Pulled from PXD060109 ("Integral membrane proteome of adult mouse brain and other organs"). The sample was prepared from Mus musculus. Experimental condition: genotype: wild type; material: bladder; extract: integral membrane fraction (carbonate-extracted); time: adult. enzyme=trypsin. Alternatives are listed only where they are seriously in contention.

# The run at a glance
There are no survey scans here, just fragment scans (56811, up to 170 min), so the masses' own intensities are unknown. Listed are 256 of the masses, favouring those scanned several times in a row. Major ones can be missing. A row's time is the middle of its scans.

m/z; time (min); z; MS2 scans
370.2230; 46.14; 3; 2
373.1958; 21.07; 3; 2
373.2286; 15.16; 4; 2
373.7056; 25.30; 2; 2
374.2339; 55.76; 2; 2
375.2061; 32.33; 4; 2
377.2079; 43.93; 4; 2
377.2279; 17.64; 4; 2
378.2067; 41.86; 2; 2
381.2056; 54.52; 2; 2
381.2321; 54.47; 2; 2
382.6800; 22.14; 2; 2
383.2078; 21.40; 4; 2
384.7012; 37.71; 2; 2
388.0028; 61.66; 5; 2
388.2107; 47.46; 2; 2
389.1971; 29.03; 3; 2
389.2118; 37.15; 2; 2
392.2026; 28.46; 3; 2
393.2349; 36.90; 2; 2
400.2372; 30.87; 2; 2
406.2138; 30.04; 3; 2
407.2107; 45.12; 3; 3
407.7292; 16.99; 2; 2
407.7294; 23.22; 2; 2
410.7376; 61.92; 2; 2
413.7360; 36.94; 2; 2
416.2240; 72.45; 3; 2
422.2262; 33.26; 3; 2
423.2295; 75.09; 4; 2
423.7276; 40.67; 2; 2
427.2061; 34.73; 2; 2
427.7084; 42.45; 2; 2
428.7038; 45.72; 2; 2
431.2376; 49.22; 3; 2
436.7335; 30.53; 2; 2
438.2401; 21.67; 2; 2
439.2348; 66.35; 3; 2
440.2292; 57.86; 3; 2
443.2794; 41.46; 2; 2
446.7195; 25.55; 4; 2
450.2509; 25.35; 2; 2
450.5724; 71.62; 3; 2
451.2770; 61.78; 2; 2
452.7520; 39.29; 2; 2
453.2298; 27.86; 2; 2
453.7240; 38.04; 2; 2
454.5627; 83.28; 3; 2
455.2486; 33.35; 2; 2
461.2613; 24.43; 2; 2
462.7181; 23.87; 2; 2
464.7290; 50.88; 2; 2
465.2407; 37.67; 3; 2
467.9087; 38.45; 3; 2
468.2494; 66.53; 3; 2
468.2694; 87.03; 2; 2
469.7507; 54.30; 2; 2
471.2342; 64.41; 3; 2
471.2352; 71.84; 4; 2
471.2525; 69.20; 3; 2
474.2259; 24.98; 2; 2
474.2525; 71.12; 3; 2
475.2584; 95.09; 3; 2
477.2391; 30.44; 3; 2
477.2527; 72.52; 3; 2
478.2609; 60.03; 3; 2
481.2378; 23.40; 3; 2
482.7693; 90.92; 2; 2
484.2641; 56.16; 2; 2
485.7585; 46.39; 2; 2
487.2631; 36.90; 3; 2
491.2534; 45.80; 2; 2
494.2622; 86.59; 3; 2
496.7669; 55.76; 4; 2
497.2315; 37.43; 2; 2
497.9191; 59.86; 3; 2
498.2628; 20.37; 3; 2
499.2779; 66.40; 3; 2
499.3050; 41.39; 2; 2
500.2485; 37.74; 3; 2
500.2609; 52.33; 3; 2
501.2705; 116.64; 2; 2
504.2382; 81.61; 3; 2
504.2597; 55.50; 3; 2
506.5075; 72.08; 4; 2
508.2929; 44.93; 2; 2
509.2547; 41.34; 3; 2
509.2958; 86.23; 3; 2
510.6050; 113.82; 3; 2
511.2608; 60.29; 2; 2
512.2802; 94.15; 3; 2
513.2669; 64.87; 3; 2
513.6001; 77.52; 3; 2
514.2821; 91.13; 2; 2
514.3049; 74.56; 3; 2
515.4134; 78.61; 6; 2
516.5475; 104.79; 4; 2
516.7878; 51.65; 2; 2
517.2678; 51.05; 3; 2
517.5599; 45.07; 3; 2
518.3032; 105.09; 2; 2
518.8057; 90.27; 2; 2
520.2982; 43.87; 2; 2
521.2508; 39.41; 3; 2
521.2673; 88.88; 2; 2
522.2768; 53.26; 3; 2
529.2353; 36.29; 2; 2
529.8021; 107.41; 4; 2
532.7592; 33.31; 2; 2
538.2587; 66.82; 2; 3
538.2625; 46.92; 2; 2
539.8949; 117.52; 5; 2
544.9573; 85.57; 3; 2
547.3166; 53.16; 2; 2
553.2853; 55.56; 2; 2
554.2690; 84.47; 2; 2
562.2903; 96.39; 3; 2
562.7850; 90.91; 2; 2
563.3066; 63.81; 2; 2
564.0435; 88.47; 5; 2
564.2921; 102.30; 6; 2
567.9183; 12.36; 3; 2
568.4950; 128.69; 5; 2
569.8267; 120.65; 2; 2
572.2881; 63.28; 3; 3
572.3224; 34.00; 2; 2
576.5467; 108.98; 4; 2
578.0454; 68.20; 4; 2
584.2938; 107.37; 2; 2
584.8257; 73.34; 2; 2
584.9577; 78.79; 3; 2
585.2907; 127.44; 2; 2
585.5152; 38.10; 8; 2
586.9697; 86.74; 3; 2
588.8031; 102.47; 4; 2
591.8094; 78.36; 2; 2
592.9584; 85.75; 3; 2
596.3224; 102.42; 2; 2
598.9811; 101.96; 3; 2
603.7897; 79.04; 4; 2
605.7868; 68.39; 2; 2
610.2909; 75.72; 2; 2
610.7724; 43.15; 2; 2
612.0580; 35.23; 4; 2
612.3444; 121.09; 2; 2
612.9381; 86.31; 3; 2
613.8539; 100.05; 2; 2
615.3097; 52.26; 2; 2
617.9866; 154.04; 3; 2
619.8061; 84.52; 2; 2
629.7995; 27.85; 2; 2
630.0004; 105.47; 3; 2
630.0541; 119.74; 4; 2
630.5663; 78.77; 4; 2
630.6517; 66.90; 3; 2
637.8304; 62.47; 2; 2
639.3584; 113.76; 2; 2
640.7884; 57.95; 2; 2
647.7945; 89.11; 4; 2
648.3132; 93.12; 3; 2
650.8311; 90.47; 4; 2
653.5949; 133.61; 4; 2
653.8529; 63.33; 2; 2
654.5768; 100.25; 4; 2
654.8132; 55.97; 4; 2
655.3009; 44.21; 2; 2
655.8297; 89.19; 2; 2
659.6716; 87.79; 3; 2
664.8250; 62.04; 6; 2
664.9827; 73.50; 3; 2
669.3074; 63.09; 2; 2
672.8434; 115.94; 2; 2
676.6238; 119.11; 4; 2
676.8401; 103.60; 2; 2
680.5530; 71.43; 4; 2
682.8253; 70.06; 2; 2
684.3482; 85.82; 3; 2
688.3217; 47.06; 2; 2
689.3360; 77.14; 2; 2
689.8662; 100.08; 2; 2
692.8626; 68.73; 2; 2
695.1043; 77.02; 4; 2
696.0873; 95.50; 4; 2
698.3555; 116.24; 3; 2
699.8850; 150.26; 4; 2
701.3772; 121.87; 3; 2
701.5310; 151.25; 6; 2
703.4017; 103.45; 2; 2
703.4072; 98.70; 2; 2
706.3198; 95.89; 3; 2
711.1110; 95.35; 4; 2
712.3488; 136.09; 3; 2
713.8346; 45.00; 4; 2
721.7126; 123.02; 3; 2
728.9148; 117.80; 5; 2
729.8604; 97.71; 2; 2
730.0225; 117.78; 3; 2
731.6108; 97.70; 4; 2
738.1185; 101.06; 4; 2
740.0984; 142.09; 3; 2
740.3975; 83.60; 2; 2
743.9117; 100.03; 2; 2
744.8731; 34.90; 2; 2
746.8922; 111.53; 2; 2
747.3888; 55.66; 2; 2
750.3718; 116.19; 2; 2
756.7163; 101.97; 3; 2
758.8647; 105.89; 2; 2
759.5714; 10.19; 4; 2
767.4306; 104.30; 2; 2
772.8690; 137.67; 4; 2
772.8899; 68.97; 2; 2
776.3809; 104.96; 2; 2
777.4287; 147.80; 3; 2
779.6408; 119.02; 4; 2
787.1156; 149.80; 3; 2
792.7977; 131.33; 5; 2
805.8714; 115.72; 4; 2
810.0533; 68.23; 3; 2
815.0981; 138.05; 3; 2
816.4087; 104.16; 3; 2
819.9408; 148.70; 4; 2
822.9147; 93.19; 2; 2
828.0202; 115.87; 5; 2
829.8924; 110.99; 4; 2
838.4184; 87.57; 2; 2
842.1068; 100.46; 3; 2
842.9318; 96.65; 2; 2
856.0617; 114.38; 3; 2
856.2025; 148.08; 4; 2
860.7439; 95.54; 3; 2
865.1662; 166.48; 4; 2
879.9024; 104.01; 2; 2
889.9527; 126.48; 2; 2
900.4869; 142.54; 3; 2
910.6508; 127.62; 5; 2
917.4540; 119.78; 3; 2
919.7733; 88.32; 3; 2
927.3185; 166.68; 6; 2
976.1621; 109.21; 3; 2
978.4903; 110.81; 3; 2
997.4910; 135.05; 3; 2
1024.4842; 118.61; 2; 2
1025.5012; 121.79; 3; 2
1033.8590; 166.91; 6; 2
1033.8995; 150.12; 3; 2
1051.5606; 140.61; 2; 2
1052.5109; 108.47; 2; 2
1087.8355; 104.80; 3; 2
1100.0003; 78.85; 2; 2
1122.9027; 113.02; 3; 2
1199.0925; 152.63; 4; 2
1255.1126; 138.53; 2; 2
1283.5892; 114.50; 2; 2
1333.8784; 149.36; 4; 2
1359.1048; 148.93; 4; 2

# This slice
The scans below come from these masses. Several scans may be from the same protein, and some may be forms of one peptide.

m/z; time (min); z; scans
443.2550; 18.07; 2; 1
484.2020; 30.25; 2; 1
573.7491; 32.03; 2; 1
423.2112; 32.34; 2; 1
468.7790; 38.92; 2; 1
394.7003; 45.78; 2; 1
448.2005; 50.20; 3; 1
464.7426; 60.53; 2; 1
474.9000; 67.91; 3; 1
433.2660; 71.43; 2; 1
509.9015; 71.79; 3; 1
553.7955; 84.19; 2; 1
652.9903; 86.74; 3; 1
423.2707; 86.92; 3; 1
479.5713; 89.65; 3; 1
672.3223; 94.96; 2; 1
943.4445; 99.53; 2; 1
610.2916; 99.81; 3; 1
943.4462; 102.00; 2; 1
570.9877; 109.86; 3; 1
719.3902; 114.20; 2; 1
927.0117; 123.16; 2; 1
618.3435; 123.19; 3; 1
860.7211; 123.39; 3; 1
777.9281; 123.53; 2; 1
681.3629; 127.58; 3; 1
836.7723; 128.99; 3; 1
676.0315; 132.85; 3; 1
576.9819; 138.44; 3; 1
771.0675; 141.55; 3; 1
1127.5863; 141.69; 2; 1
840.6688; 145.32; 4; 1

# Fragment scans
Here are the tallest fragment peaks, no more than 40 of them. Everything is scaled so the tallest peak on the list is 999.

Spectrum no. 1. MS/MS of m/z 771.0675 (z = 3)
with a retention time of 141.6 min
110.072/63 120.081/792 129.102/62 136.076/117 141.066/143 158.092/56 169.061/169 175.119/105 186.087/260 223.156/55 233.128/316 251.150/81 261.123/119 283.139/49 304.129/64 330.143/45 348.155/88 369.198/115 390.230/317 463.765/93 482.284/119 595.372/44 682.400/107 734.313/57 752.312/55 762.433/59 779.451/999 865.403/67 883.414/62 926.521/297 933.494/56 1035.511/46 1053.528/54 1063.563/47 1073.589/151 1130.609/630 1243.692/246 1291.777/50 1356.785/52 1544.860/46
First choice: ANPYSSFSTLLGFFPSIIH(+57.02)R (0.90)
Protein: NADH-ubiquinone oxidoreductase chain 5 (Mtnd5, P03921)
Identified fragments: y6 779.451; imm. F 120.081; y9 1130.609; y6++ 390.230; internal PY-CO 233.128; y7 926.521; b2 186.087; y10 1243.692; b2-NH3 169.061; y8 1073.589; y3 482.284; internal PY 261.123; imm. Y 136.076; y2 369.198; y5 682.400; y1 175.119; y7++ 463.765; internal PYS 348.155; imm. H 110.072; y6-NH3 762.433; y16++ 933.494; a2 158.092; y11 1356.785; b3 283.139; y18++ 1063.563; y13 1544.860; internal PYS-H2O 330.143; y4 595.372

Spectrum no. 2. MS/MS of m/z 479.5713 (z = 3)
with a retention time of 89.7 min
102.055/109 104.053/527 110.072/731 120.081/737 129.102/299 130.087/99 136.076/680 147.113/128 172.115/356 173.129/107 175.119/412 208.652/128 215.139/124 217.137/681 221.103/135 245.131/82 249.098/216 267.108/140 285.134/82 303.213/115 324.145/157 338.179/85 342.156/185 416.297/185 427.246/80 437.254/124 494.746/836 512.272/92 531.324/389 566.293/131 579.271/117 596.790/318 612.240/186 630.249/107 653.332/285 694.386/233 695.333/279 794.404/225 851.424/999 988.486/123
First choice: MLGFHGVEEVYR (0.99)
Protein: Scavenger receptor class A member 5 (Scara5, Q8K299)
Identified fragments: y7 851.424; y8++ 494.746; imm. F 120.081; imm. H 110.072; a2 217.137; imm. Y 136.076; imm. M 104.053; y1 175.119; y10++ 596.790; y11++ 653.332; y5 695.333; y6 794.404; internal GFH 342.156; y4 566.293; y3 437.254; y8 988.486; imm. E 102.055; y2 338.179; internal FH 285.134; b2 245.131

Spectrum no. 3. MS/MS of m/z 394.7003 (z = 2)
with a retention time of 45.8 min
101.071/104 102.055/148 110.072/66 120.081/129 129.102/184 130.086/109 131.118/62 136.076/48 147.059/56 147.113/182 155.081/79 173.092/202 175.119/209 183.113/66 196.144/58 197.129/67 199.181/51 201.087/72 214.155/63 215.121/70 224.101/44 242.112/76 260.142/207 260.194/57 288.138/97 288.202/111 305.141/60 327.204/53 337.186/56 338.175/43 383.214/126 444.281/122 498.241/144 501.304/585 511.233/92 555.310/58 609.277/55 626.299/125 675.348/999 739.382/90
First choice: unknown
Seems to contain ions of: AEQLLQDAHR (3+, m/z 394.21): y1 175.119; b2 201.087; y3 383.214; y4 498.241; b5 555.310; y5 626.299; y6 739.382

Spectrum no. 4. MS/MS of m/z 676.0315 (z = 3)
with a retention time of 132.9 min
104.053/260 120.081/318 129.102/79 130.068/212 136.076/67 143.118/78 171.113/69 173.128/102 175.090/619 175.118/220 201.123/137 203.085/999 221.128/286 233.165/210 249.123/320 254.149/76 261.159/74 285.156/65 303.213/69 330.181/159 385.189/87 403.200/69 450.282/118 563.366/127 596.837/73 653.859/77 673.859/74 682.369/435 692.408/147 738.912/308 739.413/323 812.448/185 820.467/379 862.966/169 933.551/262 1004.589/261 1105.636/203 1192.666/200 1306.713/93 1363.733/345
First choice: MAVTFIGNSTAIQELFKR (0.99)
Protein: Tubulin beta-5 chain (Tubb5, P99024)
Identified fragments: b2 203.085; a2 175.090; y12++ 682.369; y6 820.467; y12 1363.733; y13++ isotope 739.413; internal TF 249.123; imm. F 120.081; y13++ 738.912; internal TF-CO 221.128; y7 933.551; y8 1004.589; imm. M 104.053; y1 175.118; internal FI-CO 233.165; y9 1105.636; y10 1192.666; y14++ 812.448; y15++ 862.966; y5 692.408; internal VT 201.123; y4 563.366; y3 450.282; internal VT-CO 173.128; y11 1306.713; b4-H2O 385.189; internal AV-CO 143.118; y11++ 653.859; internal FI 261.159; y12-NH3++ 673.859; y10++ 596.837; y2 303.213; internal AV 171.113; b4 403.200; internal IGN 285.156

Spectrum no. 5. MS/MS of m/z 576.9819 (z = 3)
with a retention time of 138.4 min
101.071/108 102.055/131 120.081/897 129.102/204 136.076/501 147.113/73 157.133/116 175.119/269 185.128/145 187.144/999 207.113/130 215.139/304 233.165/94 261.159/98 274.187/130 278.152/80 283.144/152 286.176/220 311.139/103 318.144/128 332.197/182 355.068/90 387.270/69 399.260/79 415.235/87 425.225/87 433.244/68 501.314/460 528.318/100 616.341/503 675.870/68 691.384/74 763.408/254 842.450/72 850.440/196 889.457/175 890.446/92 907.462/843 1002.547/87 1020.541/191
First choice: TIALFYLGSFDNIVR (0.99)
Protein: 3-ketodihydrosphingosine reductase (Kdsr, Q6GV12)
Identified fragments: a2 187.144; imm. F 120.081; y8 907.462; y5 616.341; imm. Y 136.076; y4 501.314; b2 215.139; y1 175.119; y6 763.408; b3 286.176; y7 850.440; y9 1020.541; internal ALF 332.197; y8-H2O 889.457; internal FY-CO 283.144; internal IA 185.128; y2 274.187; internal IA-CO 157.133; internal FY 311.139; b5-H2O 528.318; internal LF 261.159; internal LF-CO 233.165; b4 399.260; b6-H2O 691.384; y3 387.270

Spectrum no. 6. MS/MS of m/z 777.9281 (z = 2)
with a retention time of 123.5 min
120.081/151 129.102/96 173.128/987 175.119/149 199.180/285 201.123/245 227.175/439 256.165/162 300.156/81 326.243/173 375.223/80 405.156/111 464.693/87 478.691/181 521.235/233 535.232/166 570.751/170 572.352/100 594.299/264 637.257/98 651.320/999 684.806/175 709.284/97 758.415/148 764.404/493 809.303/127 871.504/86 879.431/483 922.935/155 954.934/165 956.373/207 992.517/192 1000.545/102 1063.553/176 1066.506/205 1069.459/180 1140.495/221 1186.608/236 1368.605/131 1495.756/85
First choice: VGVLGEELADVGGALR (0.90)
Protein: Scavenger receptor class A member 5 (Scara5, Q8K299)
Identified fragments: y12 1186.608; b3 256.165; y1 175.119; y8 758.415; y10 1000.545; y6 572.352; a2 129.102; y9 871.504
Probable co-eluting peptide: SIPDGTEHGDFLALDLGGTNFR (3+, m/z 778.04): b2 201.123; y5 594.299; y6 651.320; y7 764.404; y8 879.431; y9 992.517; y10 1063.553; y14 1495.756

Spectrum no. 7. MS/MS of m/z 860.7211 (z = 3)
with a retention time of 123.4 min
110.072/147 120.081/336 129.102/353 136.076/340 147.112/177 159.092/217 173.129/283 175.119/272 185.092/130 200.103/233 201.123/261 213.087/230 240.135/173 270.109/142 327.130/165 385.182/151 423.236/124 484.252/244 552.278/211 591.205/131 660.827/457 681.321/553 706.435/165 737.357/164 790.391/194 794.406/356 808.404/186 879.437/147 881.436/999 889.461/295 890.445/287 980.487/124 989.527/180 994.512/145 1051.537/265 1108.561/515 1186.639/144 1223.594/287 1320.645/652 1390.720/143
First choice: AQQGVSSDWDADPDGGLSLEEFTR (0.99)
Protein: Mitochondrial adenyl nucleotide antiporter SLC25A23 (Slc25a23, Q6GQS1)
Identified fragments: y7 881.436; y12 1320.645; y5 681.321; y10 1108.561; y12++ 660.827; y6 794.406; imm. F 120.081; y11 1223.594; internal LS-CO 173.129; y1 175.119; y9 1051.537; internal LS 201.123; b5 484.252; b2 200.103; internal DP 213.087; imm. W 159.092; y4 552.278; internal PDGG 327.130; b4 385.182; y8 994.512; internal PDG 270.109; internal DP-CO 185.092; y3 423.236

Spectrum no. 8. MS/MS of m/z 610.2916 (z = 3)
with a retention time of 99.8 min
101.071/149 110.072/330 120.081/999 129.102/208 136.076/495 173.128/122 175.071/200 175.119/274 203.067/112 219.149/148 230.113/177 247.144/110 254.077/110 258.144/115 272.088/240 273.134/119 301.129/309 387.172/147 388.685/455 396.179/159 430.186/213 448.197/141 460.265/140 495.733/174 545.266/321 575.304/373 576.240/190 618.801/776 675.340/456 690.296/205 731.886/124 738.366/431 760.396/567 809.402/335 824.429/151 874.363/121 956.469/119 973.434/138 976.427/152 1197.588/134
First choice: DSSITQGPSFAYGELEK (0.90)
Protein: Myosin-11 (Myh11, A0A338P6K2)
Identified fragments: imm. F 120.081; imm. Y 136.076; y6 738.366; y5 575.304; y7 809.402; b3-H2O 272.088; y1-H2O 129.102; a2 175.071; imm. Q 101.071; y11 1197.588; y8 956.469; y2-H2O 258.144; b2 203.067

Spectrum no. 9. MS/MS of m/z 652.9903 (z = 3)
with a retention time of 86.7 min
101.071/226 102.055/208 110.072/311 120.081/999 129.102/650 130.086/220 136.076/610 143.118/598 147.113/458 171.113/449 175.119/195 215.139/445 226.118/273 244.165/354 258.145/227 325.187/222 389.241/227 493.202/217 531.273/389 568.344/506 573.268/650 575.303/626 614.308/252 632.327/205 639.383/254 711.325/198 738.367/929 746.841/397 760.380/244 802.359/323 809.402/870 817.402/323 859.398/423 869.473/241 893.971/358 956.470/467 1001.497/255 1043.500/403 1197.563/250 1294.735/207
Relative to scan 8, this peptide measures about 128.10 Da heavier. The peaks in common include scan 8's y5, y6, y7, y8 and y11.
First choice: KDSSITQGPSFAYGELEK (0.99)
Protein: Myosin-11 (Myh11, A0A338P6K2)
Identified fragments: imm. F 120.081; y6 738.367; y7 809.402; y1-H2O 129.102; y5 575.303; imm. Y 136.076; y8 956.470; y1 147.113; internal IT 215.139; y9 1043.500; b5 531.273; b8 817.402; b2-H2O 226.118; b10 1001.497; b6-H2O 614.308; y11 1197.563; b7 760.380; y3 389.241; y2-H2O 258.145; imm. Q 101.071; y1-NH3 130.086; imm. E 102.055; b6 632.327; b14-H2O++ 711.325

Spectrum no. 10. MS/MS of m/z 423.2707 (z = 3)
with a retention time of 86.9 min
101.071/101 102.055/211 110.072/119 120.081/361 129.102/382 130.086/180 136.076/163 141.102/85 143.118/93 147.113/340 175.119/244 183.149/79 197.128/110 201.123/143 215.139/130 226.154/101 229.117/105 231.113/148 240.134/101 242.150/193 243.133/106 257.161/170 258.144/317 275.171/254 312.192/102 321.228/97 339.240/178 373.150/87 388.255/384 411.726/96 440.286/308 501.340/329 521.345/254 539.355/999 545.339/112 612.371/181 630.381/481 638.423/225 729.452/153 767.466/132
First choice: KPITVVEILQK (0.99)
Protein: Reversion-inducing cysteine-rich protein with Kazal motifs (Reck, Q9Z0J1)
Identified fragments: b5 539.355; y5 630.381; y3 388.255; y1-H2O 129.102; y1 147.113; y4 501.340; y2-NH3 258.144; b4 440.286; y2 275.171; b5-H2O 521.345; b6 638.423; imm. E 102.055; internal LQ 242.150; y5-H2O 612.371; y1-NH3 130.086; b3 339.240; y2-H2O 257.161; y6 729.452; internal TV 201.123; b7 767.466; internal IT 215.139; internal IT-H2O 197.128; internal EI 243.133; internal VE 229.117; internal PIT 312.192; imm. Q 101.071; b2 226.154; b3-H2O 321.228

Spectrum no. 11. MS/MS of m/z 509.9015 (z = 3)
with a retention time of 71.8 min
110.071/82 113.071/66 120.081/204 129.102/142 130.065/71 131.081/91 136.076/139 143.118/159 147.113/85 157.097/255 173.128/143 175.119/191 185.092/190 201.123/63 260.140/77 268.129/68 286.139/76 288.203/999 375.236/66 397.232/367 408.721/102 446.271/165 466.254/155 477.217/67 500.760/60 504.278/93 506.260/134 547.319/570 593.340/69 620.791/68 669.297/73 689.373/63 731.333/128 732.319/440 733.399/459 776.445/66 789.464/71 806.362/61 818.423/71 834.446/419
First choice: GTESSIFHC(+57.02)QFSK (0.90)
Protein: Scavenger receptor class A member 5 (Scara5, Q8K299)
Identified fragments: imm. F 120.081; y1-H2O 129.102; a2 131.081; y1 147.113; imm. H 110.071; y5 669.297; y10++ 620.791; y7++ 477.217; y6 806.362

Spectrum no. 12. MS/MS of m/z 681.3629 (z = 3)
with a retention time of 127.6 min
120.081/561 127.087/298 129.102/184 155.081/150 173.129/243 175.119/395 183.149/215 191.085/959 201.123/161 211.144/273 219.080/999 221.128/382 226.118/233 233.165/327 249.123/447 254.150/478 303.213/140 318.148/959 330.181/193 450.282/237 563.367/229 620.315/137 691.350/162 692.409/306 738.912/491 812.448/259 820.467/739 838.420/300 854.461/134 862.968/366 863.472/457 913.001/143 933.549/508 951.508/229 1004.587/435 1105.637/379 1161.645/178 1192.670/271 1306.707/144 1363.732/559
Against scan 4, the neutral mass is about 15.99 Da heavier. The peaks in common include scan 4's y8, y9, y10, y11, y12, y13++, y14++ and y15++. Moved by the same mass: that scan's b2 to 219.080.
First choice: M(+15.99)AVTFIGNSTAIQELFKR (0.99)
Protein: Tubulin beta-5 chain (Tubb5, P99024)
Identified fragments: b2 219.080; b3 318.148; a2 191.085; y6 820.467; imm. F 120.081; y12 1363.732; y7 933.549; y13++ 738.912; b3-CH4SO 254.150; y15++ isotope 863.472; internal TF 249.123; y8 1004.587; y1 175.119; internal TF-CO 221.128; y9 1105.637; y15++ 862.968; y5 692.409; y10 1192.670; y14++ 812.448; y3 450.282; y4 563.367; b2-CH4SO 155.081; y11 1306.707; y2 303.213; y15-NH3++ 854.461
Probable co-eluting peptide: TVPLLFASMVQR (2+, m/z 681.38): b2 201.123; y5 620.315; y6 691.350; y7 838.420; y8 951.508; y10 1161.645

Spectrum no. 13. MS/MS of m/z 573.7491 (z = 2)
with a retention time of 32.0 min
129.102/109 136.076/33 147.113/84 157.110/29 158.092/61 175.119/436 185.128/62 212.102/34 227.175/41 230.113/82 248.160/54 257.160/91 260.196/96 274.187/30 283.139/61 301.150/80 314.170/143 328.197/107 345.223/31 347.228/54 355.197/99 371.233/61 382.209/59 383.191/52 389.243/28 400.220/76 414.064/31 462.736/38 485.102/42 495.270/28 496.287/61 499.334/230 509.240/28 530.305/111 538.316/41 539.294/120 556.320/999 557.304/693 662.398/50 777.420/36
First choice: AC(+47.98)M(+15.99)DYPVRK (0.40)
Protein: Pituitary tumor-transforming gene 1 protein-interacting protein (Pttg1ip, Q8R143), if the peptide is right
Identified fragments: y4 499.334; y1-H2O 129.102; y1 147.113; y5 662.398; b4 485.102; y7++ 462.736; y6 777.420; imm. Y 136.076

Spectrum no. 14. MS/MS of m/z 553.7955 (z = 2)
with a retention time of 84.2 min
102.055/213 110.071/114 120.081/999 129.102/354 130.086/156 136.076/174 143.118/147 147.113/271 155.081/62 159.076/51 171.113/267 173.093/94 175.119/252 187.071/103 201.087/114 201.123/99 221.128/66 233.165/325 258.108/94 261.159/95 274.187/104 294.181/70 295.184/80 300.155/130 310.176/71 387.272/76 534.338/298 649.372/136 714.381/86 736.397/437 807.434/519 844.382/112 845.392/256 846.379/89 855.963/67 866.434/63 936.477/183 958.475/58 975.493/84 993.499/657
First choice: LGEASDFIVR (0.99)
Protein: Reversion-inducing cysteine-rich protein with Kazal motifs (Reck, Q9Z0J1)
Identified fragments: imm. F 120.081; y9 993.499; y7 807.434; y6 736.397; internal FI-CO 233.165; y4 534.338; b2 171.113; y1 175.119; imm. E 102.055; y8 936.477; a2 143.118; y5 649.372; b3 300.155; internal EA 201.087; y2 274.187; internal GE 187.071; internal FI 261.159; internal EA-CO 173.093; internal GEA 258.108; y9-H2O 975.493; y3 387.272; internal AS 159.076

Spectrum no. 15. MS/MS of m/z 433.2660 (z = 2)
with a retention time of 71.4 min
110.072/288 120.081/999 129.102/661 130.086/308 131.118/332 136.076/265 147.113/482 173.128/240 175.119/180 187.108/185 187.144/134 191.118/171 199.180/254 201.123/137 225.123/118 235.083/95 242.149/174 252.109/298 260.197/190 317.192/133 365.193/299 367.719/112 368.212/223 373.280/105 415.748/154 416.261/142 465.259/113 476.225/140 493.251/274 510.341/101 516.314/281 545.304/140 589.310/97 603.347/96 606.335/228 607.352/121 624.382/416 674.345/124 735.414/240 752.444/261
First choice: LQNIHLK (0.70); alternatively LQNHILK (0.25)
These differ by one swap of neighbours.
Protein: Golgi-associated RAB2 interactor protein 2 (Garin2, D3YV92), if the peptide is right
Identified fragments (top candidate): y1-H2O 129.102; y1 147.113; y5 624.382; y1-NH3 130.086; internal NIH 365.193; imm. H 110.072; internal QNIH 493.251; y6 752.444; y6-NH3 735.414; b5 606.335; y6-NH3++ 368.212; y2 260.197; b2 242.149; y5-NH3 607.352; b2-NH3 225.123; y4 510.341; b5-NH3 589.310
Probable co-eluting peptide: LIDVNHYAKEEVAAR (4+, m/z 432.73): y1 175.119; y3 317.192; y4 416.261; y5 545.304; y6 674.345

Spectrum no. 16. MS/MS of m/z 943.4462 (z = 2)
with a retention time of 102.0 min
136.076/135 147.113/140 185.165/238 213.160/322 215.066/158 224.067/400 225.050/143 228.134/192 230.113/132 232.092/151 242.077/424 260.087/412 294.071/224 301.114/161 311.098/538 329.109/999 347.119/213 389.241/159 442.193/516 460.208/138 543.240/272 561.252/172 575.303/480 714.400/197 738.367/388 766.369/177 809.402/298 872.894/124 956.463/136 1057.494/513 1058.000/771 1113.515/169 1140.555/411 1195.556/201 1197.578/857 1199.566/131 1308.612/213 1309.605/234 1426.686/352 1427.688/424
Against scan 8, this peptide measures about 57.02 Da heavier. Recurring here: scan 8's y5, y6, y7, y8 and y11. Shifted by that mass: scan 8's b2 to 260.087.
First choice: (+57.02)-DSSITQGPSFAYGELEK (0.65); alternatively D(+57.02)SSITQGPSFAYGELEK (0.10)
The doubt is over which residue is modified.
Protein: Myosin-11 (Myh11, A0A338P6K2), if the peptide is right
Identified fragments (top candidate): b3-H2O 329.109; y11 1197.578; b4-H2O 442.193; y5 575.303; b2-H2O 242.077; y13 isotope 1427.688; b2 260.087; y10 1140.555; y6 738.367; y13 1426.686; y7 809.402; b5-H2O 543.240; y12-NH3 isotope 1309.605; b3 347.119; y12-NH3 1308.612; b5 561.252; y3 389.241; a2 232.092; y1 147.113; b4 460.208; y8 956.463; imm. Y 136.076; internal TQ 230.113

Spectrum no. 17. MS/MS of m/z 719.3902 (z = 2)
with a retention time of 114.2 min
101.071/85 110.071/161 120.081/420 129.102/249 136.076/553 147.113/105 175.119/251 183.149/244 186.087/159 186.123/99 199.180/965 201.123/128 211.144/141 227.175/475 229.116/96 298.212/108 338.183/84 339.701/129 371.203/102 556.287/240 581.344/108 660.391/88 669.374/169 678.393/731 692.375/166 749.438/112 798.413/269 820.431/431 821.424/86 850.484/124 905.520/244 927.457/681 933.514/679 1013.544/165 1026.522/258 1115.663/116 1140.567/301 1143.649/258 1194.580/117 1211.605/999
First choice: IIANVEEIAFYR (0.99)
Protein: ATP-binding cassette sub-family D member 2 (Abcd2, Q61285)
Identified fragments: y10 1211.605; a2 199.180; y7 927.457; imm. Y 136.076; b2 227.175; imm. F 120.081; y9 1140.567; y6 798.413; y8 1026.522; y1 175.119; y4 556.287; y5 669.374; internal AN 186.087; internal VE-CO 201.123; y10-NH3 1194.580; b3 298.212; internal VE 229.116; y2 338.183

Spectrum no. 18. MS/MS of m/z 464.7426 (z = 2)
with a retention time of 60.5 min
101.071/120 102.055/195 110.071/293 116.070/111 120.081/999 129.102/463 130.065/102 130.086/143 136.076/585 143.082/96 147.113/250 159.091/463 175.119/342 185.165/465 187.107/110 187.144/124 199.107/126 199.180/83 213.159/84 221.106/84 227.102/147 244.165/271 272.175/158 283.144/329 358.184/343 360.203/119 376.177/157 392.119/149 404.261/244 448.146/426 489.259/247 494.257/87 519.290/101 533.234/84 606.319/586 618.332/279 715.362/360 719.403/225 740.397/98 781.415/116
First choice: STFVSYPK (0.95)
Protein: Polyprenal reductase (Srd5a3, Q9WUP4)
Identified fragments: imm. F 120.081; imm. Y 136.076; y1-H2O 129.102; y2 244.165; y1 147.113; y1-NH3 130.086; y6 740.397; y4 494.257

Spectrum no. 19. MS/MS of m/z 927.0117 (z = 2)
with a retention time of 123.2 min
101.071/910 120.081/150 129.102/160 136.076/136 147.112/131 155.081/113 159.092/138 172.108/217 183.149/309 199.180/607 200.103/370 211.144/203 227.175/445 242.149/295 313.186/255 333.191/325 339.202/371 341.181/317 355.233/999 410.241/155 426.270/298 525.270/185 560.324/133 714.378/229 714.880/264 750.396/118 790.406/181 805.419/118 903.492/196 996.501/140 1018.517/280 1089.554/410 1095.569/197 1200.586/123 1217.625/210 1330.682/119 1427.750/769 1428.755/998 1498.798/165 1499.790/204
First choice: LLQAPLQADLTEQVWK (0.99)
Protein: Scavenger receptor class A member 5 (Scara5, Q8K299)
Identified fragments: b3 355.233; y12 isotope 1428.755; imm. Q 101.071; y12 1427.750; a2 199.180; b2 227.175; y9 1089.554; internal PLQ 339.202; internal QA 200.103; y2 333.191; internal PL-CO 183.149; b4 426.270; internal LQ 242.149; y8 1018.517; y12++ isotope 714.880; internal LQA 313.186; y12++ 714.378; internal QA-CO 172.108; y10 1217.625; y13 isotope 1499.790; internal PL 211.144; y7 903.492; y6 790.406; y13 1498.798; y1-H2O 129.102; internal LQAP 410.241; imm. W 159.092; y4 560.324; y1 147.112; y10-NH3 1200.586; y14-NH3++ 805.419

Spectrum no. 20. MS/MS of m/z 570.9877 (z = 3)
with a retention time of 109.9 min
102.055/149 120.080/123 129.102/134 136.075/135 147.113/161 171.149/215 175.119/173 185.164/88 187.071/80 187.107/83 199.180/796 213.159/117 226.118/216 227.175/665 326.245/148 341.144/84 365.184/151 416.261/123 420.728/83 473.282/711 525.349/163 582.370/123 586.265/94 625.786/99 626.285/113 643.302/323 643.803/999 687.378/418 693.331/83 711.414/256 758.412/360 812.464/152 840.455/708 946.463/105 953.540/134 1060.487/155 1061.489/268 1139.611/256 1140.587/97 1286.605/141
First choice: RVGVLGEELADVGGALR (0.99)
Protein: Scavenger receptor class A member 5 (Scara5, Q8K299)
Identified fragments: y5 473.282; b8 840.455; y7 687.378; y8 758.412; b7 711.414; b11 1139.611; y1 175.119; b5 525.349; a8 812.464; imm. E 102.055; b9 953.540; y4 416.261; b2-NH3++ 120.080; b6 582.370; b8++ 420.728

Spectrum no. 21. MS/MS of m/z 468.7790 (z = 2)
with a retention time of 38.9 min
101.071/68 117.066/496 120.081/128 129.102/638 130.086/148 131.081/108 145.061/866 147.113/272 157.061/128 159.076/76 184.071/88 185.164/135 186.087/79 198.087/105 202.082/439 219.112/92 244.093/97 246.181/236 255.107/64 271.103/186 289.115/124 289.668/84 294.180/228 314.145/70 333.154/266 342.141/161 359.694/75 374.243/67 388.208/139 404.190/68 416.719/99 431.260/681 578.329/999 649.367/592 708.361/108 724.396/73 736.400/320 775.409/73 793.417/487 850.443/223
First choice: no confident match
Seems to contain ions of: SGGSAFGQVK (2+, m/z 469.24): b2 145.061; y1 147.113; b3 202.082; y2 246.181; b4 289.115; y4 431.260; y5 578.329; y6 649.367; y7 736.400; y8 793.417; y9 850.443

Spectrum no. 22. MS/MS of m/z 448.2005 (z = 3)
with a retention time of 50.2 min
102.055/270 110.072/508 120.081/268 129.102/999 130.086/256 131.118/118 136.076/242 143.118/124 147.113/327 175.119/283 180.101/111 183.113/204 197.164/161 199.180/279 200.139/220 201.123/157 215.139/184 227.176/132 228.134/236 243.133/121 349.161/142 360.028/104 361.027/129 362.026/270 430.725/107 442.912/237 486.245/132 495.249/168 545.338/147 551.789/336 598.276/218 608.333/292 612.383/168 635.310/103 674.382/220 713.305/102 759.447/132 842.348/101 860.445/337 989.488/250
First choice: LNLC(+57.02)EDGPC(+57.02)HK (0.99)
Protein: Scavenger receptor class A member 5 (Scara5, Q8K299)
Identified fragments: y1-H2O 129.102; imm. H 110.072; y1 147.113; imm. E 102.055; y1-NH3 130.086; b2 228.134; a2 200.139; y5 598.276; y6 713.305; y7 842.348
Probable co-eluting peptide: KLLEGEEERLK (3+, m/z 448.59): y4 545.338; y5 674.382; y7 860.445; y8 989.488

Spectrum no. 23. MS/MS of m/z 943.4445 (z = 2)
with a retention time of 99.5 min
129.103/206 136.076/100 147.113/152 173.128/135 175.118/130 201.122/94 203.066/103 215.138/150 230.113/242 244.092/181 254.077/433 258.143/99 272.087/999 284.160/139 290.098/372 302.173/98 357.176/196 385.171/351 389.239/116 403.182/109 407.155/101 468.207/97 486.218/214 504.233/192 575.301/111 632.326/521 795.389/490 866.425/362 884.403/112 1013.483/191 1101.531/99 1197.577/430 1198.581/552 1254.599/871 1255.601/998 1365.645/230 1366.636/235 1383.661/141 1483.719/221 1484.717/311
Against scan 8, the neutral mass is about 57.02 Da heavier. Recurring here: that scan's b2. Moved by the same mass: that scan's y5 to 632.326, y6 to 795.389, y7 to 866.425, y11 to 1254.599.
First choice: DSSITQGPSFAYGE(+57.02)LEK (0.90)
Protein: Myosin-11 (Myh11, A0A338P6K2)
Identified fragments: b3-H2O 272.087; y11 isotope 1255.601; y11 1254.599; y10 isotope 1198.581; y5 632.326; y6 795.389; y10 1197.577; b3 290.098; y7 866.425; b4-H2O 385.171; y13 isotope 1484.717; internal TQ 230.113; y13 1483.719; b5-H2O 486.218; y1-H2O 129.103; internal GE(+57.02)L 357.176; b5 504.233; internal GE(+57.02) 244.092; y1 147.113; internal IT 215.138; internal SIT-H2O 284.160; internal SI-CO 173.128; y3 389.239; y4 575.301; b4 403.182; b2 203.066; internal YGE(+57.02) 407.155; imm. Y 136.076; y2-H2O 258.143; internal SIT 302.173; internal SI 201.122

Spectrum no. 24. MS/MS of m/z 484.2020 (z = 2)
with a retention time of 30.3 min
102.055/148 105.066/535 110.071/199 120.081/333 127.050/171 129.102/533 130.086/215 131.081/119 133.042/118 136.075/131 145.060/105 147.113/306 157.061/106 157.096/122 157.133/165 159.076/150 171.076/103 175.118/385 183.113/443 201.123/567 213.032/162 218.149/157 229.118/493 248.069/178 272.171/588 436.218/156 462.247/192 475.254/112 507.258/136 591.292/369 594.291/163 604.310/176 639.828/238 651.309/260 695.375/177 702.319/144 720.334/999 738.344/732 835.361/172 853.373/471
First choice: SC(+57.02)EEC(+71.04)LR (0.75)
Protein: Pituitary tumor-transforming gene 1 protein-interacting protein (Pttg1ip, Q8R143), if the peptide is right
Identified fragments: y5 720.334; y1 175.118; y4 591.292; y3 462.247; b2 248.069; imm. E 102.055; y5-H2O 702.319; imm. C(cam) 133.042

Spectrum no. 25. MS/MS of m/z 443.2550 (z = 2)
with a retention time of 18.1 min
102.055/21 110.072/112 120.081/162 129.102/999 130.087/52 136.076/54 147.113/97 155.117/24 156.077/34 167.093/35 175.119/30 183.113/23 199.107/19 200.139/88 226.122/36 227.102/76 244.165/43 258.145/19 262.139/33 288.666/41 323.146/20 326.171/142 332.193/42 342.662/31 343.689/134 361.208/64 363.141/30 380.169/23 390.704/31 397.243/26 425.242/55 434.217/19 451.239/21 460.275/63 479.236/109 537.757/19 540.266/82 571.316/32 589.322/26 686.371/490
First choice: AKPEVVDK (0.99)
Protein: 3-ketodihydrosphingosine reductase (Kdsr, Q6GV12)
Identified fragments: y1-H2O 129.102; y6 686.371; internal PEV 326.171; y6++ 343.689; y1 147.113; b2 200.139; internal PEVVD 540.266; y3 361.208; y4 460.275; y1-NH3 130.087; y2 262.139; y5 589.322; b2-NH3 183.113; imm. E 102.055

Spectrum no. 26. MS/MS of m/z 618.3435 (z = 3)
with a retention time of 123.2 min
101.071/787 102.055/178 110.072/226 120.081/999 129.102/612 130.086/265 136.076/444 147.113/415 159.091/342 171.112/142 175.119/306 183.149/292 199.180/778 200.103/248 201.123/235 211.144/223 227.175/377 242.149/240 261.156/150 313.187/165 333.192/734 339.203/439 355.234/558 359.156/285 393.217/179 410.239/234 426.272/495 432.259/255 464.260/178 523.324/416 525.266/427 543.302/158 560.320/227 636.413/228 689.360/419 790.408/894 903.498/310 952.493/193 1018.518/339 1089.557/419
The same neutral mass as scan 19, in a different charge state and at about the same time. Shared peaks include scan 19's b4, y1, y2, y4, y6, y7, y8 and y9.
First choice: LLQAPLQADLTEQVWK (0.99)
Protein: Scavenger receptor class A member 5 (Scara5, Q8K299)
Identified fragments: y6 790.408; imm. Q 101.071; a2 199.180; y2 333.192; y1-H2O 129.102; b3 355.234; b4 426.272; internal PLQ 339.203; internal PLQAD 525.266; y5 689.360; y9 1089.557; b5 523.324; y1 147.113; b2 227.175; imm. W 159.091; y8 1018.518; y7 903.498; internal PL-CO 183.149; internal TEQ 359.156; y1-NH3 130.086; y3 432.259; internal QA 200.103; internal LQ 242.149; internal LQAP 410.239; b6 636.413; y4 560.320; internal PL 211.144; imm. E 102.055; internal LQA 313.187

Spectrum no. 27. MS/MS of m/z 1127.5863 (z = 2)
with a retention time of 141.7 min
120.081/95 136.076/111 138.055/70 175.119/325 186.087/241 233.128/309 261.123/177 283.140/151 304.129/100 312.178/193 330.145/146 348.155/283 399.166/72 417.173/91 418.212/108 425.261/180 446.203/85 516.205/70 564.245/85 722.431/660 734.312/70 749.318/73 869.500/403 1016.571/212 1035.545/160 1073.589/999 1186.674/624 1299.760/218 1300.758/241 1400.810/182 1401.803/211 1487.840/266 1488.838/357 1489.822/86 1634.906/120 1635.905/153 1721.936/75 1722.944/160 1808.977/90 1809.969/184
Relative to scan 1, this peptide measures about 57.02 Da lighter. Shared peaks include scan 1's b2, b3 and y1. Moved by the same mass: that scan's y2 to 312.178, y3 to 425.261, y6 to 722.431, y7 to 869.500, y8 to 1016.571.
First choice: ANPYSSFSTLLGFFPSIIHR (0.99)
Protein: NADH-ubiquinone oxidoreductase chain 5 (Mtnd5, P03921)
Identified fragments: y9 1073.589; y6 722.431; y10 1186.674; y7 869.500; y13 isotope 1488.838; y1 175.119; internal PY-CO 233.128; internal PYS 348.155; y13 1487.840; b2 186.087; y11 isotope 1300.758; y11 1299.760; y8 1016.571; y12 isotope 1401.803; y2 312.178; y16 isotope 1809.969; y12 1400.810; y3 425.261; internal PY 261.123; y14 isotope 1635.905; b3 283.140; internal PYS-H2O 330.145; y14 1634.906; imm. Y 136.076; a4 418.212; imm. F 120.081; y16 1808.977; b4 446.203; y15 1721.936; b5-NH3 516.205

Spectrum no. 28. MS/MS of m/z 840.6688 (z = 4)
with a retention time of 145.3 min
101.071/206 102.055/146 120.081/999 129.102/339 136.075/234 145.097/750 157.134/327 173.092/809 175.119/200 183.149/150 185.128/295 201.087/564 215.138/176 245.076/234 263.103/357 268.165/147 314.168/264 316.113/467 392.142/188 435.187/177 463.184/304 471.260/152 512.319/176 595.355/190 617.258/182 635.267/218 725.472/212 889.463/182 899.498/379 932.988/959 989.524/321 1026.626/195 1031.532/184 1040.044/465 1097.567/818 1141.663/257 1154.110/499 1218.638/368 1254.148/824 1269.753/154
First choice: no confident match

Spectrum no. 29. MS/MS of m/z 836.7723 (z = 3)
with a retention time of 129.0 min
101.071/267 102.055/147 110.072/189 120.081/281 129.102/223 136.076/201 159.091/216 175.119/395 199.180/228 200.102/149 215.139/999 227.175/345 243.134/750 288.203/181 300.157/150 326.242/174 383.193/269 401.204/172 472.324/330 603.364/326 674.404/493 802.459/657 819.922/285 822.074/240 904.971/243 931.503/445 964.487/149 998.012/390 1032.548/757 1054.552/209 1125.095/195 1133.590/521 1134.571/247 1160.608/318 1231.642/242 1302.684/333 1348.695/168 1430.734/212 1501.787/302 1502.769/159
First choice: LEGTLWGLHAQAAQTEQAMALLR (0.99)
Protein: Scavenger receptor class A member 5 (Scara5, Q8K299)
Identified fragments: a2 215.139; y9 1032.548; b2 243.134; y7 802.459; y21++ 1133.590; y6 674.404; y8 931.503; y1 175.119; y18++ 998.012; internal LL 227.175; y12 1302.684; y4 472.324; y5 603.364; y10 1160.608; y14 1501.787; y15++ 819.922; b4-H2O 383.193; imm. Q 101.071; y17++ 904.971; y11 1231.642; internal LL-CO 199.180; imm. W 159.091; y13 1430.734; y19++ 1054.552; imm. H 110.072; y2 288.203; b4 401.204; b13 1348.695; b3 300.157; internal AQ 200.102; imm. E 102.055

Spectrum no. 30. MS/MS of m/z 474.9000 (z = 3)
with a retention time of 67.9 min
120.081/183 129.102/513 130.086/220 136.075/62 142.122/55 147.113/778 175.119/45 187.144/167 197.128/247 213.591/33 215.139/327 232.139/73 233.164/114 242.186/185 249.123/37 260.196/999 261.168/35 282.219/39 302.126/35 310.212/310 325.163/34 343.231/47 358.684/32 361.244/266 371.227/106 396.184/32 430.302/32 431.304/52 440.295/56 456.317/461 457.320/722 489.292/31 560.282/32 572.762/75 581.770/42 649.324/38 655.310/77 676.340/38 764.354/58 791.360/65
First choice: LFEELDSNKDGR (0.90)
Protein: Mitochondrial adenyl nucleotide antiporter SLC25A23 (Slc25a23, Q6GQS1)
Identified fragments: imm. F 120.081; a2 233.164; y11++ 655.310; y10-H2O++ 572.762; y2 232.139; y7 791.360; y1 175.119; y10++ 581.770; y6 676.340; y7++ 396.184

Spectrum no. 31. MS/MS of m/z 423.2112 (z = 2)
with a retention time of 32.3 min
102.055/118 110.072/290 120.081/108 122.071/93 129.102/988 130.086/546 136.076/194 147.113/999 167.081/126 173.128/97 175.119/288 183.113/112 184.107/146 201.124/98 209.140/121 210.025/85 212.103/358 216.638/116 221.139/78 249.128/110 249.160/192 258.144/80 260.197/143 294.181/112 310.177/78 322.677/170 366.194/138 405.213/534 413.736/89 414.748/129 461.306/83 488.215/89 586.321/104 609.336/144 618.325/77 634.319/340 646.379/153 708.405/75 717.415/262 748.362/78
First choice: not identified

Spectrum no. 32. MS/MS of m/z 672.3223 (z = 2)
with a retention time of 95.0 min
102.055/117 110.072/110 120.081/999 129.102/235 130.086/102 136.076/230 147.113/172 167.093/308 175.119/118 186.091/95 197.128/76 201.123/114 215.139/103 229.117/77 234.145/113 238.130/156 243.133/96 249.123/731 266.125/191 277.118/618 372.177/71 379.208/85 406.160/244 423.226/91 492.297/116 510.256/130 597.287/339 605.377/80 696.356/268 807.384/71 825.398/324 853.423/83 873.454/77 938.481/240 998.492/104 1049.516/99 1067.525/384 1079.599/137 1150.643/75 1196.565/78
First choice: FEELEVSSFEK (0.99)
Protein: 3-ketodihydrosphingosine reductase (Kdsr, Q6GV12)
Identified fragments: imm. F 120.081; a2 249.123; b2 277.118; y9 1067.525; y5 597.287; y7 825.398; y6 696.356; b3 406.160; y8 938.481; y1-H2O 129.102; y1 147.113; y4 510.256; imm. E 102.055; internal EV-CO 201.123; internal EL-CO 215.139; y1-NH3 130.086; y9-H2O 1049.516; internal EL 243.133; y3 423.226; y10 1196.565; internal EV 229.117; y7-H2O 807.384; internal EEL 372.177

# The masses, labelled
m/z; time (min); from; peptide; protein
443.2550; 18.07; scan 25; AKPEVVDK; Kdsr
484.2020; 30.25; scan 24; SC(+57.02)EEC(+71.04)LR (uncertain); Pttg1ip, if the peptide is right
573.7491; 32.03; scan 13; AC(+47.98)M(+15.99)DYPVRK (only a guess); Pttg1ip, if the peptide is right
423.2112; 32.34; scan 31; unlabelled; -
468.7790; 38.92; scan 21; unlabelled; -
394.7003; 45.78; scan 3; unlabelled; -
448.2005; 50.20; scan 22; LNLC(+57.02)EDGPC(+57.02)HK; Scara5
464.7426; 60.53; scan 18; STFVSYPK; Srd5a3
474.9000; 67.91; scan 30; LFEELDSNKDGR; Slc25a23
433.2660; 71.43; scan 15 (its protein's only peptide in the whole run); LQNIHLK (uncertain); Garin2, if the peptide is right (rests on one peptide)
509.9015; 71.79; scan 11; GTESSIFHC(+57.02)QFSK; Scara5
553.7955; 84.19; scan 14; LGEASDFIVR; Reck
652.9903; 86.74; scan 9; KDSSITQGPSFAYGELEK; Myh11
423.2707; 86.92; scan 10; KPITVVEILQK; Reck
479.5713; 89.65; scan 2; MLGFHGVEEVYR; Scara5
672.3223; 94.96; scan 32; FEELEVSSFEK; Kdsr
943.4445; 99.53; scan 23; DSSITQGPSFAYGE(+57.02)LEK; Myh11
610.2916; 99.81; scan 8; DSSITQGPSFAYGELEK; Myh11
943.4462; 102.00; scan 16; (+57.02)-DSSITQGPSFAYGELEK (uncertain); Myh11, if the peptide is right
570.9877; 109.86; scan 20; RVGVLGEELADVGGALR; Scara5
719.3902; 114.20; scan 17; IIANVEEIAFYR; Abcd2
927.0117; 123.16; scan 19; LLQAPLQADLTEQVWK; Scara5
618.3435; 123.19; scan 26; LLQAPLQADLTEQVWK; Scara5
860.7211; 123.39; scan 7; AQQGVSSDWDADPDGGLSLEEFTR; Slc25a23
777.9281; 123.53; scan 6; VGVLGEELADVGGALR; Scara5
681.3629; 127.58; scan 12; M(+15.99)AVTFIGNSTAIQELFKR; Tubb5
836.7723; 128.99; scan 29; LEGTLWGLHAQAAQTEQAMALLR; Scara5
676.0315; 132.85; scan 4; MAVTFIGNSTAIQELFKR; Tubb5
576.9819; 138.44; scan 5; TIALFYLGSFDNIVR; Kdsr
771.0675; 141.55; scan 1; ANPYSSFSTLLGFFPSIIH(+57.02)R; Mtnd5
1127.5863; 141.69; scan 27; ANPYSSFSTLLGFFPSIIHR; Mtnd5
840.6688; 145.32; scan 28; unlabelled; -

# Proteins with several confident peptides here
- Scans 2, 6, 11, 19, 20, 22, 26 and 29: 7 peptides of Scavenger receptor class A member 5 (Scara5, Q8K299). These scans cover residues 32-42, 112-127, 149-171, 212-228, 429-440 and 460-472 of its 491 residues.
- Scans 5, 25 and 32: 3 peptides of 3-ketodihydrosphingosine reductase (Kdsr, Q6GV12). These scans cover residues 130-140, 302-316 and 323-330 of its 332 residues.
- Scans 7 and 30: 2 peptides of Mitochondrial adenyl nucleotide antiporter SLC25A23 (Slc25a23, Q6GQS1). These scans cover residues 17-28 and 49-72 of its 467 residues.
- Scans 8, 9 and 23: 2 peptides of Myosin-11 (Myh11, A0A338P6K2). These scans cover residues 206-223 of its 1979 residues. Scan 16 may belong here too.
- Scans 10 and 14: 2 peptides of Reversion-inducing cysteine-rich protein with Kazal motifs (Reck, Q9Z0J1). These scans cover residues 529-538 and 851-861 of its 971 residues.